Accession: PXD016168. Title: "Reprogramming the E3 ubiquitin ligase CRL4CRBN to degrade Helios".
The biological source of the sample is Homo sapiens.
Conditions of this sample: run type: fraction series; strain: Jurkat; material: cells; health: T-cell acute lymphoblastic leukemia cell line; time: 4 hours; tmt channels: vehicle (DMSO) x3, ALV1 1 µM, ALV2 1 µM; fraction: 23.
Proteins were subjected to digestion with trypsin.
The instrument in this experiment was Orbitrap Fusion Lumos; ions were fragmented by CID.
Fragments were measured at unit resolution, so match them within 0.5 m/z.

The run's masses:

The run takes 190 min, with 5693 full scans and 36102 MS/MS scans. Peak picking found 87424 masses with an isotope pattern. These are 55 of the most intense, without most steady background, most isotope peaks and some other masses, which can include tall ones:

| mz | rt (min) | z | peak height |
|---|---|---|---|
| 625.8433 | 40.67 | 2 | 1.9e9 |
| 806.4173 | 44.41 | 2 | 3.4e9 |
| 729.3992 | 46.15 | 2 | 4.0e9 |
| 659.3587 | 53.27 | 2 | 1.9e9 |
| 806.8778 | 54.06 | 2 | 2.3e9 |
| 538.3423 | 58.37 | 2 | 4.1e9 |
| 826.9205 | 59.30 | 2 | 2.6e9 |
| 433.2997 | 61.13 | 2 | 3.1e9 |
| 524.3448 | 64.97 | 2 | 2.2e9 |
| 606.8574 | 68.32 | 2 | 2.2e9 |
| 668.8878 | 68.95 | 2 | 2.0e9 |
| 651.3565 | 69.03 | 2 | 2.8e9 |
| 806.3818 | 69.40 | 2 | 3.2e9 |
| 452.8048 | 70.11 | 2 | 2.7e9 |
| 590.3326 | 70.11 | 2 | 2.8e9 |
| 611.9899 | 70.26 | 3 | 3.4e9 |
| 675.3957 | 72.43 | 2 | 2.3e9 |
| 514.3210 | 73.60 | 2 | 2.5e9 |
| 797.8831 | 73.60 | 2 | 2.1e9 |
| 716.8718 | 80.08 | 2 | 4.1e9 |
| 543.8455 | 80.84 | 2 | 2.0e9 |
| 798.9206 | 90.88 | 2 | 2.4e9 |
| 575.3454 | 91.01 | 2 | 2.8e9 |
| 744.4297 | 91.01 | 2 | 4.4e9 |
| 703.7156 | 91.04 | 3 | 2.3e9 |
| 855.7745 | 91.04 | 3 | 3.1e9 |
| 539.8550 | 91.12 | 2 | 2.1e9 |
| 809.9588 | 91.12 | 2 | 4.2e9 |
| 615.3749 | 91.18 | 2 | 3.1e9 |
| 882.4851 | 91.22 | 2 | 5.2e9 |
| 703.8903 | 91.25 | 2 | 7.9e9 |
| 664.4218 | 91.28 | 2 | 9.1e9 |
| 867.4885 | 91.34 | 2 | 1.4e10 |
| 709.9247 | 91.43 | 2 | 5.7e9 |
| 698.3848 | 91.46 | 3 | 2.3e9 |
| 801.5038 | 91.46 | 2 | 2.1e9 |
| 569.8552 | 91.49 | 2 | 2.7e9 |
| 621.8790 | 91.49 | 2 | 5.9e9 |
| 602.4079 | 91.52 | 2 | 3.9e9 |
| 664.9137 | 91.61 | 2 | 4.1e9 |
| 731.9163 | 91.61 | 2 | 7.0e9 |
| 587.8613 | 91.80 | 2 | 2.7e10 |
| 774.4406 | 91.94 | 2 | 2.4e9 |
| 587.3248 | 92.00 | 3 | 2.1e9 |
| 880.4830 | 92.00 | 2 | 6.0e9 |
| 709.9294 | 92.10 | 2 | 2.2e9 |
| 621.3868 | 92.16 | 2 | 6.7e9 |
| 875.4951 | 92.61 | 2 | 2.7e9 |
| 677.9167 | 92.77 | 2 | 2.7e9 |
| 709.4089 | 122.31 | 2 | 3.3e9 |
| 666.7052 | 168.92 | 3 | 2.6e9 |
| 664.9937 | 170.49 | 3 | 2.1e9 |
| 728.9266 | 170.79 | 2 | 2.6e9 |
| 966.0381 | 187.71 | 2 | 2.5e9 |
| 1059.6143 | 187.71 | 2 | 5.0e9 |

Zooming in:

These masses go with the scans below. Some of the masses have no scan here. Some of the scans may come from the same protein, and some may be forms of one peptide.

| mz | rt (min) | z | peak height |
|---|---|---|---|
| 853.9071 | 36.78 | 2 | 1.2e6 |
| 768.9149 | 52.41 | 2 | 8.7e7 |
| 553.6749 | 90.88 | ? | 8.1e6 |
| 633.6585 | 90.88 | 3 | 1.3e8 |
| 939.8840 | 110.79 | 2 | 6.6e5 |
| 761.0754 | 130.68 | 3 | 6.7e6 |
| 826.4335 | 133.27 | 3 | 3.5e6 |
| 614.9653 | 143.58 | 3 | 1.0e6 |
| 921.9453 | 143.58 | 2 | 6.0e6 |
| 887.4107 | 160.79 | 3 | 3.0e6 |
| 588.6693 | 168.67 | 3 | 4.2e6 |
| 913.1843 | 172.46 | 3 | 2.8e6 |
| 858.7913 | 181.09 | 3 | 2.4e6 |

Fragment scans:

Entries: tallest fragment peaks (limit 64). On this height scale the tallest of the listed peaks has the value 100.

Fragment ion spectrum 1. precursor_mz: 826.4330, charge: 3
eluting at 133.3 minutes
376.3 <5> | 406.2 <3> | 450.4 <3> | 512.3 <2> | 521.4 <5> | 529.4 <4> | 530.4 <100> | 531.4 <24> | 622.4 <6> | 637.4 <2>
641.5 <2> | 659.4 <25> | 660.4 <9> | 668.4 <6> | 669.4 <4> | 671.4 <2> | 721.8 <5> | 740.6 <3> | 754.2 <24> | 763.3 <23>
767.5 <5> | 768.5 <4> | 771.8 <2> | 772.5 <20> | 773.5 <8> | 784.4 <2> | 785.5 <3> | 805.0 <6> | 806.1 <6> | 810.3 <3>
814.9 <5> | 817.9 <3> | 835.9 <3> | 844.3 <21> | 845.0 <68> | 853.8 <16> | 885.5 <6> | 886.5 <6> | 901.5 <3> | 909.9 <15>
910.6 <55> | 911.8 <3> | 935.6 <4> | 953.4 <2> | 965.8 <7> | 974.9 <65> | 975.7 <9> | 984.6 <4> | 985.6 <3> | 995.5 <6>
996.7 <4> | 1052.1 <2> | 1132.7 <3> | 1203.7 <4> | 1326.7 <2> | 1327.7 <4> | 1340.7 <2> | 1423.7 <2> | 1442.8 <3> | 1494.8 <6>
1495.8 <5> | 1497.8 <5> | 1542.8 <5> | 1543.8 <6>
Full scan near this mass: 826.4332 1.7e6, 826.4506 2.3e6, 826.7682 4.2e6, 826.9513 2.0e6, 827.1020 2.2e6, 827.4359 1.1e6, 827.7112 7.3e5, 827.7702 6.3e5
What each peak is:
| m/z | ion |
|---|---|
| 376.3 | y1 +K[+229.1629] |
| 530.4 | y3 +PG |
| 659.4 | y4 +E |
| 772.5 | y5 +L |
| 935.6 | y6 +Y |
| 521.4 | b2 +[+229.1629]-YQ |
| 622.4 | b3 +T |
| 995.5 | b6 +PYL |
| 1340.7 | b9 +SEE |
| 1542.8 | b11 +TT |
| 853.8 | b12++ +Y |
| 909.9 | b13++ +L |
| 974.9 | b14++ +E |
| 512.3 | y3-H2O |
| 641.5 | y4-H2O |
| 1423.7 | b10-H2O |
| 844.3 | b12-H2O++ |
| 763.3 | b11-H2O++ or b11-NH3++ |
| 531.4 | y3 iso1 |
| 660.4 | y4 iso1 |
| 773.5 | y5 iso1 |
| 996.7 | b6 iso1 |
| 1543.8 | b11 iso1 |
Rank 1: [+229.1629]-YQTPYLSEETTYLEPGK[+229.1629]
Certainty: 0.98

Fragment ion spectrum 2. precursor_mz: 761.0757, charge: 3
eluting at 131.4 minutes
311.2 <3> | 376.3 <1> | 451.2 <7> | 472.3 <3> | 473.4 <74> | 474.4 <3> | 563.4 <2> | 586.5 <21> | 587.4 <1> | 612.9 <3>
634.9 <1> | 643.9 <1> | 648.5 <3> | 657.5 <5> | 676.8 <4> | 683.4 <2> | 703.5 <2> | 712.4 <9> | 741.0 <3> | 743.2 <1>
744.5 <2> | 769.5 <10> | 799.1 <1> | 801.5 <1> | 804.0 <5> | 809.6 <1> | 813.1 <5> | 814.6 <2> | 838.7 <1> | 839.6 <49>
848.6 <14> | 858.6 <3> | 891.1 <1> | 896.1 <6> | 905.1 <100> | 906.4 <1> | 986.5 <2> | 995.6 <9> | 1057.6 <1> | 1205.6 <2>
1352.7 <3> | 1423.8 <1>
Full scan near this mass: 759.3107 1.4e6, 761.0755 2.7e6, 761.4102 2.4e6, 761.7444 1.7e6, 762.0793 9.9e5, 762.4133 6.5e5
What each peak is:
| m/z | ion |
|---|---|
| 473.4 | y2 +PK[+229.1629] |
| 586.5 | y3 +I |
| 657.5 | y4 +A |
| 744.5 | y5 +S |
| 858.6 | y7 +GG |
| 995.6 | b7 |
| 1205.6 | b9 +PL |
| 1352.7 | b10 +F |
| 676.8 | b10++ |
| 1423.8 | b11 +A |
| 712.4 | b11++ |
| 741.0 | b12++ +G |
| 769.5 | b13++ +G |
| 813.1 | b14++ +S |
| 848.6 | b15++ +A |
| 905.1 | b16++ +I |
| 804.0 | b14-H2O++ |
| 839.6 | b15-H2O++ |
| 896.1 | b16-H2O++ |
| 474.4 | y2 iso1 |
| 587.4 | y3 iso1 |
Rank 1: [+229.1629]-EYASEGEPLFAGGSAIPK[+229.1629]
Certainty: 0.99

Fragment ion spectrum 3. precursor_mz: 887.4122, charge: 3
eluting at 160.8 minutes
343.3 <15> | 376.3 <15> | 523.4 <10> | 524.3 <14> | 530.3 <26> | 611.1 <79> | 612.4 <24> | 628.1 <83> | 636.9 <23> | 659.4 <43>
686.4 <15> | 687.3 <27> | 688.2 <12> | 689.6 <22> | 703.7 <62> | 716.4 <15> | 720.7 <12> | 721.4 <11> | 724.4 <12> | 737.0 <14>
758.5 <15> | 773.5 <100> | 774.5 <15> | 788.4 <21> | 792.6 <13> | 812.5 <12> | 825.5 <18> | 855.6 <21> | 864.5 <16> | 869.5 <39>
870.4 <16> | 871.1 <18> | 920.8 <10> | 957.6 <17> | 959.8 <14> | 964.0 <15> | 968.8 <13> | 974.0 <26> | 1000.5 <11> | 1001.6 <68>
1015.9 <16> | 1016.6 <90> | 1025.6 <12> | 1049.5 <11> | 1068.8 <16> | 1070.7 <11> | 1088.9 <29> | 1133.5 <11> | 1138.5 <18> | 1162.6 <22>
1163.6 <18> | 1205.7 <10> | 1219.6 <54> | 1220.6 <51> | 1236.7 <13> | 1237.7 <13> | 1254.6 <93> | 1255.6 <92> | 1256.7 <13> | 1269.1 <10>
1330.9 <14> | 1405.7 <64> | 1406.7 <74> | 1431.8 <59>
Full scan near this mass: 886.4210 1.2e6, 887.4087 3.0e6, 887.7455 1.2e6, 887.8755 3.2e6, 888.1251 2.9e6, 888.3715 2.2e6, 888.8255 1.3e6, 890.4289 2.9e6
What each peak is:
| m/z | ion |
|---|---|
| 524.3 | y4 |
| 611.1 | y5 +S |
| 724.4 | y6 +L |
| 825.5 | y7 +T |
| 1070.7 | y10 +SSA |
| 1254.6 | y12 +PS |
| 628.1 | y12++ |
| 687.3 | b5 |
| 1049.5 | b8 +SDC[+57.0215] |
| 1162.6 | b9 +L |
| 1219.6 | b10 +G |
| 1405.7 | b11 +W |
| 703.7 | b11++ |
| 968.8 | b17++ |
| 1068.8 | b19++ +LS |
| 1236.7 | y12-H2O |
| 659.4 | a5 |
| 688.2 | b5 iso1 |
| 1163.6 | b9 iso1 |
| 1220.6 | b10 iso1 |
| 1237.7 | y12-H2O iso1 |
| 1255.6 | y12 iso1 |
Rank 1: [+229.1629]-DGGDLSDC[+57.0215]LGWPSSSATLSFDSR via the M+1 peak
Certainty: 0.99

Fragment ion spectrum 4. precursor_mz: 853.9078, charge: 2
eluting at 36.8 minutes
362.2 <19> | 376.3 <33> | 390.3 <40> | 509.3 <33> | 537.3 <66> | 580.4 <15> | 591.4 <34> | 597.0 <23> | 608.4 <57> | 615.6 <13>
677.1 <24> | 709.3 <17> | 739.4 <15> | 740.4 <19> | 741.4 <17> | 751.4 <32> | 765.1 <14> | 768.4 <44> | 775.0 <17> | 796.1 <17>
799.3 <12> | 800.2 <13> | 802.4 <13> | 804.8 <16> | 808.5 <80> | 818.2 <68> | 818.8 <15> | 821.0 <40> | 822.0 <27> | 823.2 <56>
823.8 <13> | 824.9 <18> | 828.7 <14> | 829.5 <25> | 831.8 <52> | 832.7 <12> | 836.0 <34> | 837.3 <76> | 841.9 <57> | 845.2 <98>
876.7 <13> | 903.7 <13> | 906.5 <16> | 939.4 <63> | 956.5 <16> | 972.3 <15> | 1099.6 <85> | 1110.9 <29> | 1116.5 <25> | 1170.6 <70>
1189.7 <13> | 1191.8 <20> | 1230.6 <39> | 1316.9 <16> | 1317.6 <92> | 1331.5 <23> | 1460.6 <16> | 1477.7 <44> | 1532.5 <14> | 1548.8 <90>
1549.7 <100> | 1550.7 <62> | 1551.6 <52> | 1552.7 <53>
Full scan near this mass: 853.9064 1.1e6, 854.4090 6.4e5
What each peak is:
| m/z | ion |
|---|---|
| 376.3 | y1 +K[+229.1629] |
| 591.4 | y3 +NT |
| 751.4 | y4 +C[+57.0215] |
| 939.4 | y6 +ST |
| 1099.6 | y7 +C[+57.0215] |
| 1170.6 | y8 +A |
| 1317.6 | y9 +F |
| 390.3 | b1 +[+229.1629]-C[+57.0215] |
| 537.3 | b2 +F |
| 608.4 | b3 +A |
| 768.4 | b4 +C[+57.0215] |
| 956.5 | b6 +ST |
| 1116.5 | b7 +C[+57.0215] |
| 1230.6 | b8 +N |
| 1331.5 | b9 +T |
| 362.2 | a1 |
| 509.3 | a2 |
| 580.4 | a3 |
| 740.4 | a4 |
| 845.2 | precursor-H2O++ |
Rank 1: [+229.1629]-C[+57.0215]FAC[+57.0215]STC[+57.0215]NTK[+229.1629]
Certainty: 0.99

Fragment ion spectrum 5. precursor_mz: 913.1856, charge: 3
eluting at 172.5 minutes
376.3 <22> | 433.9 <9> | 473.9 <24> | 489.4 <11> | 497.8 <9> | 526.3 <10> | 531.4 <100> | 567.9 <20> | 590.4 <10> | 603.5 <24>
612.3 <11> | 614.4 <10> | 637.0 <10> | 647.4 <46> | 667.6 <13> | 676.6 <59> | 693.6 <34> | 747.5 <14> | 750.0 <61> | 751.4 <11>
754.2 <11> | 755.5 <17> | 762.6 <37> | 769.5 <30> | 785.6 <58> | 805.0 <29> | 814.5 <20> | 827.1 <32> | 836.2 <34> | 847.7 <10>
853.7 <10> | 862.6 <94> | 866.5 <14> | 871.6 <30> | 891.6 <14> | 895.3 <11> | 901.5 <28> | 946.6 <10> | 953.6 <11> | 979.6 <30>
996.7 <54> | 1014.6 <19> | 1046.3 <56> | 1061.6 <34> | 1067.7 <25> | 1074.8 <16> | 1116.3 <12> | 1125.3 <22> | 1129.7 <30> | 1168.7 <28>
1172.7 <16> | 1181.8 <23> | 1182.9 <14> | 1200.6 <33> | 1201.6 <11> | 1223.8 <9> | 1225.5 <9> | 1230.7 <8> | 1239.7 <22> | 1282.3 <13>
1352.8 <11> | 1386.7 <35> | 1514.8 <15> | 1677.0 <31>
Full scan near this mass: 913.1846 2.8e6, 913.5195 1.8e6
What each peak is:
| m/z | ion |
|---|---|
| 376.3 | y1 +K[+229.1629] |
| 489.4 | y2 +I |
| 590.4 | y3 +T |
| 647.4 | y4 +G |
| 762.6 | y5 +D |
| 996.7 | y7 +SF |
| 1067.7 | y8 +A |
| 1168.7 | y9 +T |
| 1239.7 | y10 +A |
| 1352.8 | y11 +L |
| 1677.0 | y14 +PNL |
| 946.6 | b4 |
| 473.9 | b4++ |
| 1061.6 | b5 +D |
| 531.4 | b5++ |
| 637.0 | b7++ +PN |
| 693.6 | b8++ +L |
| 750.0 | b9++ +L |
| 785.6 | b10++ +A |
| 836.2 | b11++ +T |
| 871.6 | b12++ +A |
| 1046.3 | b15++ +SFD |
| 1074.8 | b16++ +G |
| 1125.3 | b17++ +T |
| 891.6 | y6-H2O |
| 827.1 | b11-H2O++ |
| 862.6 | b12-H2O++ |
| 1116.3 | b17-H2O++ |
| 979.6 | b14-H2O++ or y7-NH3 |
Rank 1: [+229.1629]-FK[+229.1629]PDDPNLLATASFDGTIK[+229.1629]
Certainty: 0.99

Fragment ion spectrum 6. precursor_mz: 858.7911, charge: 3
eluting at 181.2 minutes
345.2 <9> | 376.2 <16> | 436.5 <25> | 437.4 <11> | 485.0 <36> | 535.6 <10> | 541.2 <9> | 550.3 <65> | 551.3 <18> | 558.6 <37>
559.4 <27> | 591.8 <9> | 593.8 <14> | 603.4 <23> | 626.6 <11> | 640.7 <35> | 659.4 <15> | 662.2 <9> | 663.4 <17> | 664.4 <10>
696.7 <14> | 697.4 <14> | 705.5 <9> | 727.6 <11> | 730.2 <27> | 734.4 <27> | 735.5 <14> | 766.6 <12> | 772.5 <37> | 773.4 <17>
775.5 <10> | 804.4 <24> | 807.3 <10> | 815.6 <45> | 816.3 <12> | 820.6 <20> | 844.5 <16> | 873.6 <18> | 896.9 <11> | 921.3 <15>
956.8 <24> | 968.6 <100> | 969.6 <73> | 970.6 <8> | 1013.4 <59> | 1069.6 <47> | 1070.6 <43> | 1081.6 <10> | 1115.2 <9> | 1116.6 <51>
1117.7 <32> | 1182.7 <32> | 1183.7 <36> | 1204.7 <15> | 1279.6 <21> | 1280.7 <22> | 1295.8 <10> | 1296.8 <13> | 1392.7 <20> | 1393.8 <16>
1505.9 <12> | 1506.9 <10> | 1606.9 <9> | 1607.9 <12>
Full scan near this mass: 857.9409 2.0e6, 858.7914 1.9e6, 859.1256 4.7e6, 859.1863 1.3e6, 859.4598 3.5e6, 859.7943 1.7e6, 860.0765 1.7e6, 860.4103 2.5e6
What each peak is:
| m/z | ion |
|---|---|
| 550.3 | y4 |
| 663.4 | y5 +L |
| 734.4 | y6 +A |
| 436.5 | y7++ +H |
| 968.6 | y8 +P |
| 485.0 | y8++ |
| 1069.6 | y9 +T |
| 535.6 | y9++ |
| 1182.7 | y10 +I |
| 591.8 | y10++ |
| 1295.8 | y11 +I |
| 730.2 | y12++ +Y |
| 659.4 | b4 |
| 772.5 | b5 +L |
| 873.6 | b6 +T |
| 1116.6 | b8 +QD |
| 1279.6 | b9 +Y |
| 1392.7 | b10 +I |
| 1505.9 | b11 +I |
| 1606.9 | b12 +T |
| 921.3 | b14++ +PH |
| 956.8 | b15++ +A |
| 1013.4 | b16++ +L |
| 551.3 | y4 iso1 |
| 735.5 | y6 iso1 |
| 773.4 | b5 iso1 |
| 969.6 | y8 iso1 |
| 1117.7 | b8 iso1 |
| 1393.8 | b10 iso1 |
| 1506.9 | b11 iso1 |
Rank 1: [+229.1629]-QAETLTQDYIITPHALPMFR
Certainty: 0.99

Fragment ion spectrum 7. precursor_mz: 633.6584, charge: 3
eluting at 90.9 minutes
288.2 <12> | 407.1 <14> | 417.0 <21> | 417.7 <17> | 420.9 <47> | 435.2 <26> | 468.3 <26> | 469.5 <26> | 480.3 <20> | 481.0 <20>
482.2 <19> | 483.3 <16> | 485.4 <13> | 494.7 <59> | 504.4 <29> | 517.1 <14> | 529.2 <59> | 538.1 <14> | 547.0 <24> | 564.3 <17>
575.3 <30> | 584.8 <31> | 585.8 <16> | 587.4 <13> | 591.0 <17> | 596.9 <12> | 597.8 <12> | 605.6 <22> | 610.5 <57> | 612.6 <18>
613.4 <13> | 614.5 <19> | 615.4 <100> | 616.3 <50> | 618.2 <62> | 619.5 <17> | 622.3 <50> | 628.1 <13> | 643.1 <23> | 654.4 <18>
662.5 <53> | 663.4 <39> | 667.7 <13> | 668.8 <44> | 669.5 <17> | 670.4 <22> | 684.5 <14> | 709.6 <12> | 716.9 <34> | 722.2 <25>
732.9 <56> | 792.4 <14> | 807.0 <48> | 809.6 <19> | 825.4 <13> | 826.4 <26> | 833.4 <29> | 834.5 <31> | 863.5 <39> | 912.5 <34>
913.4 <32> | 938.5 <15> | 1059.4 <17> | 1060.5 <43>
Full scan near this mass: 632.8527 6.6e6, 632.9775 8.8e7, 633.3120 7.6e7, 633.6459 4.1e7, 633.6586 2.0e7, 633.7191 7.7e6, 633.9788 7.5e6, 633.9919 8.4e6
What each peak is:
| m/z | ion |
|---|---|
| 504.4 | y4 |
| 575.3 | y5 +A |
| 288.2 | y5++ |
| 662.5 | y6 +S |
| 825.4 | y7 +Y |
| 912.5 | y8 +S |
| 643.1 | y11++ +PQF |
| 468.3 | b2 +[+229.1629]-TH |
| 615.4 | b3 +F |
| 420.9 | b5++ +PQ |
| 538.1 | b7++ +FS |
| 619.5 | b8++ +Y |
| 584.8 | b13+++ |
| 610.5 | b8-H2O++ |
| 732.9 | b11-H2O++ |
| 587.4 | a3 |
| 684.5 | a4 |
| 616.3 | b3 iso1 |
Rank 1: [+229.1629]-THFPQFSYSASIRE
Certainty: 0.99

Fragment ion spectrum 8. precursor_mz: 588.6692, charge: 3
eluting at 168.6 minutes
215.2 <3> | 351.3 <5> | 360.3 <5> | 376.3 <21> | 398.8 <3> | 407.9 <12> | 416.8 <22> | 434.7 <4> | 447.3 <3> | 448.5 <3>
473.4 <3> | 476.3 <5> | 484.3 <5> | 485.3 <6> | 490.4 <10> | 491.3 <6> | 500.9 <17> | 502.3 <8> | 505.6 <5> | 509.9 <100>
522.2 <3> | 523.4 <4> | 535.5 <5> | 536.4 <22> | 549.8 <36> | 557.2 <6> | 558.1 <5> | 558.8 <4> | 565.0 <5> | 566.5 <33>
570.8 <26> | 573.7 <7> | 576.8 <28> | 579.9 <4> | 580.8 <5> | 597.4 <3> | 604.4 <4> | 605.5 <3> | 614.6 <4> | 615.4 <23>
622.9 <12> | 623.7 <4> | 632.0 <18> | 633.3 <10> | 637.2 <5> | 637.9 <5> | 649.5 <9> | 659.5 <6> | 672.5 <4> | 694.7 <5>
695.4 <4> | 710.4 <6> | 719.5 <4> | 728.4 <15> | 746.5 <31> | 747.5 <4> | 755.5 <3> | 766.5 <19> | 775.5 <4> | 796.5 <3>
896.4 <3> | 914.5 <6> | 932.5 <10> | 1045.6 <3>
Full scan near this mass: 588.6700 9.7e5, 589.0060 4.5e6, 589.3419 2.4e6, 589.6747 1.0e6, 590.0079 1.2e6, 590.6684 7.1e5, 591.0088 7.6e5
What each peak is:
| m/z | ion |
|---|---|
| 376.3 | y1 +K[+229.1629] |
| 490.4 | y2 +N |
| 719.5 | y4 +QT |
| 360.3 | y4++ |
| 416.8 | y5++ +L |
| 509.9 | y6++ +W |
| 566.5 | y7++ +L |
| 632.0 | y8++ +M |
| 775.5 | y11++ +STV |
| 215.2 | b2 +LT |
| 502.3 | b5 +STV |
| 633.3 | b6 +M |
| 746.5 | b7 +L |
| 932.5 | b8 +W |
| 1045.6 | b9 +L |
| 523.4 | b9++ |
| 637.9 | b11++ +QT |
| 500.9 | y6-H2O++ |
| 622.9 | y8-H2O++ |
| 766.5 | y11-H2O++ |
| 484.3 | b5-H2O |
| 615.4 | b6-H2O |
| 728.4 | b7-H2O |
| 914.5 | b8-H2O |
| 747.5 | b7 iso1 |
Rank 1: LTSTVMLWLQTNK[+229.1629]
Certainty: 0.99

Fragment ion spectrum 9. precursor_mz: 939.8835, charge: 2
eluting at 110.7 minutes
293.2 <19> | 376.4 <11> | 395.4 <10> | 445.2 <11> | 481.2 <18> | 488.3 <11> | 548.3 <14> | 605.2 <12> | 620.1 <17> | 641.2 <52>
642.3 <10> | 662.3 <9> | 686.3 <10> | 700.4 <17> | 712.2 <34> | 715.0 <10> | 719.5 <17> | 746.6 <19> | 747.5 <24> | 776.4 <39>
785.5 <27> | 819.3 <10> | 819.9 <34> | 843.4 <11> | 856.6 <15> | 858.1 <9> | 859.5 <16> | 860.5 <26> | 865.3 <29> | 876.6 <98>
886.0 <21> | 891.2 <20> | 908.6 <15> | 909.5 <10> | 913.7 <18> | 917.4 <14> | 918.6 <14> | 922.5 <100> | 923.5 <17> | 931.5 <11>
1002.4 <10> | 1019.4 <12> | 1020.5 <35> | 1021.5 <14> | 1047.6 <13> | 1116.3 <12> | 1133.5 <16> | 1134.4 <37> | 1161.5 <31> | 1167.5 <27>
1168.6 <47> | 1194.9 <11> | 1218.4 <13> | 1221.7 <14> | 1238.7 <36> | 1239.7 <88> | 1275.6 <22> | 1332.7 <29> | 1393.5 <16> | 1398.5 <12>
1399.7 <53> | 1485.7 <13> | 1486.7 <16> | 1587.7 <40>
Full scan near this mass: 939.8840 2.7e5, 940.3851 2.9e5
What each peak is:
| m/z | ion |
|---|---|
| 293.2 | y2 +C[+57.0215]N |
| 481.2 | y4 +ST |
| 641.2 | y5 +C[+57.0215] |
| 712.2 | y6 +A |
| 859.5 | y7 +F |
| 1019.4 | y8 +C[+57.0215] |
| 1133.5 | y9 +N |
| 746.6 | b4 |
| 860.5 | b5 +N |
| 1020.5 | b6 +C[+57.0215] |
| 1167.5 | b7 +F |
| 1238.7 | b8 +A |
| 1398.5 | b9 +C[+57.0215] |
| 1485.7 | b10 +S |
| 1116.3 | y9-NH3 |
| 843.4 | b5-NH3 |
| 1002.4 | b6-H2O |
| 1221.7 | b8-NH3 |
| 642.3 | y5 iso1 |
| 1021.5 | b6 iso1 |
Rank 1: [+229.1629]-AWC[+57.0215]VNC[+57.0215]FAC[+57.0215]STC[+57.0215]N
Certainty: 0.99

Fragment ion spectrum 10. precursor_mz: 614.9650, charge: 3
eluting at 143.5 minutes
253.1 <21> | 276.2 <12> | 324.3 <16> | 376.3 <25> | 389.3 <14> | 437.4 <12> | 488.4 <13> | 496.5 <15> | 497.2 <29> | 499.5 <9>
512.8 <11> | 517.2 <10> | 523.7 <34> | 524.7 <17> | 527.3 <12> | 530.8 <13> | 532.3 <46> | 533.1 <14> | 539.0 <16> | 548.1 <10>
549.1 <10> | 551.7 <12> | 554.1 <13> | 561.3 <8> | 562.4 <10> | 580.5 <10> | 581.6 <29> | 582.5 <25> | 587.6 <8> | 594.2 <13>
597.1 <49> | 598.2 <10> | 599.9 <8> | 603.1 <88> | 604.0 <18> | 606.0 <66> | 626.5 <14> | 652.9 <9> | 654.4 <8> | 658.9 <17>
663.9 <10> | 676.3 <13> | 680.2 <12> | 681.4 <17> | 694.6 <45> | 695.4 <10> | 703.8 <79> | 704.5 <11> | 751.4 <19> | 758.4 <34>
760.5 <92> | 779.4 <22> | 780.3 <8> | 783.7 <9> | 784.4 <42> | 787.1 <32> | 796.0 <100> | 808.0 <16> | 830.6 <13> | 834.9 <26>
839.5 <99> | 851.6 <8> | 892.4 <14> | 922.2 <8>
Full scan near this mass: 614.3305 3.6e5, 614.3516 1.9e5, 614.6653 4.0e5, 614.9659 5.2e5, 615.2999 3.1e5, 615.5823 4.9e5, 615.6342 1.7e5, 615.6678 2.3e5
What each peak is:
| m/z | ion |
|---|---|
| 253.1 | y2 +SF |
| 324.3 | y3 +A |
| 437.4 | y4 +I |
| 779.4 | y7 +DQV |
| 561.3 | b3 +[+229.1629]-ETT |
| 676.3 | b4 +D |
| 892.4 | b6 +TD |
| 497.2 | b7++ +T |
| 654.4 | b10++ +ADQ |
| 703.8 | b11++ +V |
| 760.5 | b12++ +I |
| 796.0 | b13++ +A |
| 839.5 | b14++ +S |
| 523.7 | b8-H2O++ |
| 787.1 | b13-H2O++ |
| 780.3 | y7 iso1 |
Rank 1: [+229.1629]-ETTDTDTADQVIASF
Certainty: 0.90

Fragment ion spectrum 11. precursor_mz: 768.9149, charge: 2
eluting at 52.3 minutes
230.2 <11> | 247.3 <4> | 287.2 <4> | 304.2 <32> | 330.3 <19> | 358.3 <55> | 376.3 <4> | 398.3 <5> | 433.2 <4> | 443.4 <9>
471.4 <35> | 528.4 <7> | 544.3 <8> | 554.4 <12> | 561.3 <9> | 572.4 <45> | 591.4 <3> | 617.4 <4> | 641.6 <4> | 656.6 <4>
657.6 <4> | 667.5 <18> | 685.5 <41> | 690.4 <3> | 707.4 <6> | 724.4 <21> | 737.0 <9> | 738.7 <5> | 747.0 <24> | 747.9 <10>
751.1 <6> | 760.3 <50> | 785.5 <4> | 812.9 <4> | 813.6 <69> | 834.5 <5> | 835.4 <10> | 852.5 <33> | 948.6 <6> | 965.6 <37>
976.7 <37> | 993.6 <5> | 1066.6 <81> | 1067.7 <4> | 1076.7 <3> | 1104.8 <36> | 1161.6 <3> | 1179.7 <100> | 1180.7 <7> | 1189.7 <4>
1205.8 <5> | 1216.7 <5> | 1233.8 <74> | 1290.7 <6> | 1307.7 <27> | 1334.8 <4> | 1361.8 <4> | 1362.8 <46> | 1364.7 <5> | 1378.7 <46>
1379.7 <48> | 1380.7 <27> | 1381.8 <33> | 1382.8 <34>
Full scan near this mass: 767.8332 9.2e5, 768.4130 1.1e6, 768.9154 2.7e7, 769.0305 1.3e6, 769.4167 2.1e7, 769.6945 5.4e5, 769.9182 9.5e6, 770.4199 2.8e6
What each peak is:
| m/z | ion |
|---|---|
| 304.2 | y2 +ER |
| 433.2 | y3 +E |
| 561.3 | y4 +Q |
| 724.4 | y5 +Y |
| 852.5 | y6 +Q |
| 965.6 | y7 +I |
| 1066.6 | y8 +T |
| 1179.7 | y9 +L |
| 358.3 | b1 +[+229.1629]-Q |
| 471.4 | b2 +L |
| 572.4 | b3 +T |
| 685.5 | b4 +I |
| 813.6 | b5 +Q |
| 976.7 | b6 +Y |
| 1104.8 | b7 +Q |
| 1233.8 | b8 +E |
| 1362.8 | b9 +E |
| 287.2 | y2-NH3 |
| 707.4 | y5-NH3 |
| 834.5 | y6-H2O |
| 835.4 | y6-NH3 |
| 1161.6 | y9-H2O |
| 554.4 | b3-H2O |
| 667.5 | b4-H2O |
| 1216.7 | b8-NH3 |
| 330.3 | a1 |
| 443.4 | a2 |
| 657.6 | a4 |
| 785.5 | a5 |
| 1076.7 | a7 |
| 1205.8 | a8 |
| 1334.8 | a9 |
| 544.3 | y4-NH3 or a3 |
| 760.3 | precursor-H2O++ |
| 1067.7 | y8 iso1 |
| 1180.7 | y9 iso1 |
Rank 1: [+229.1629]-QLTIQYQEER
Certainty: 0.99

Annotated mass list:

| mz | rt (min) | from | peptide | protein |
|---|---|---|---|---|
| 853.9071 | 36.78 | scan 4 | [+229.1629]-C[+57.0215]FAC[+57.0215]STC[+57.0215]NTK[+229.1629] | LIMS1 |
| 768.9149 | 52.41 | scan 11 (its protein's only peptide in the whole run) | [+229.1629]-QLTIQYQEER | PTPN7 (rests on one peptide) |
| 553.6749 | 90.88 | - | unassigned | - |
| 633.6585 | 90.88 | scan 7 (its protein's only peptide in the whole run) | [+229.1629]-THFPQFSYSASIRE | AKT2 (rests on one peptide) |
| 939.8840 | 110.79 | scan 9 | [+229.1629]-AWC[+57.0215]VNC[+57.0215]FAC[+57.0215]STC[+57.0215]N | LIMS1 |
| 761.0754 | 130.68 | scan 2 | [+229.1629]-EYASEGEPLFAGGSAIPK[+229.1629] | SCML2 |
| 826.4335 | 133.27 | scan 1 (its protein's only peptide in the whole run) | [+229.1629]-YQTPYLSEETTYLEPGK[+229.1629] | CEP152 (rests on one peptide) |
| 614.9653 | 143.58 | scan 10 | [+229.1629]-ETTDTDTADQVIASF | ACTN4 |
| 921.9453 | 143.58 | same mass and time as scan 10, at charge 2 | [+229.1629]-ETTDTDTADQVIASF | ACTN4 |
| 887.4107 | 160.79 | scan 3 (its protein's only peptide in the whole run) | [+229.1629]-DGGDLSDC[+57.0215]LGWPSSSATLSFDSR via the M+1 peak | CEP152 (rests on one peptide) |
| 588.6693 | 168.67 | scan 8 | LTSTVMLWLQTNK[+229.1629] | CAPZB |
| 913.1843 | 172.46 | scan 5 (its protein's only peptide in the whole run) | [+229.1629]-FK[+229.1629]PDDPNLLATASFDGTIK[+229.1629] | WDR17 (rests on one peptide) |
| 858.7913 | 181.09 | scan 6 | [+229.1629]-QAETLTQDYIITPHALPMFR | WDR70 |

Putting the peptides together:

- Scans 1 and 3: 2 peptides of Centrosomal protein of 152 kDa (CEP152, O94986). These scans cover residues 1564-1586 and 1635-1651 of its 1710 residues.
- Scans 4 and 9: 2 peptides of LIM and senescent cell antigen-like-containing domain protein 1 (LIMS1, P48059). These scans cover residues 270-284 of its 325 residues.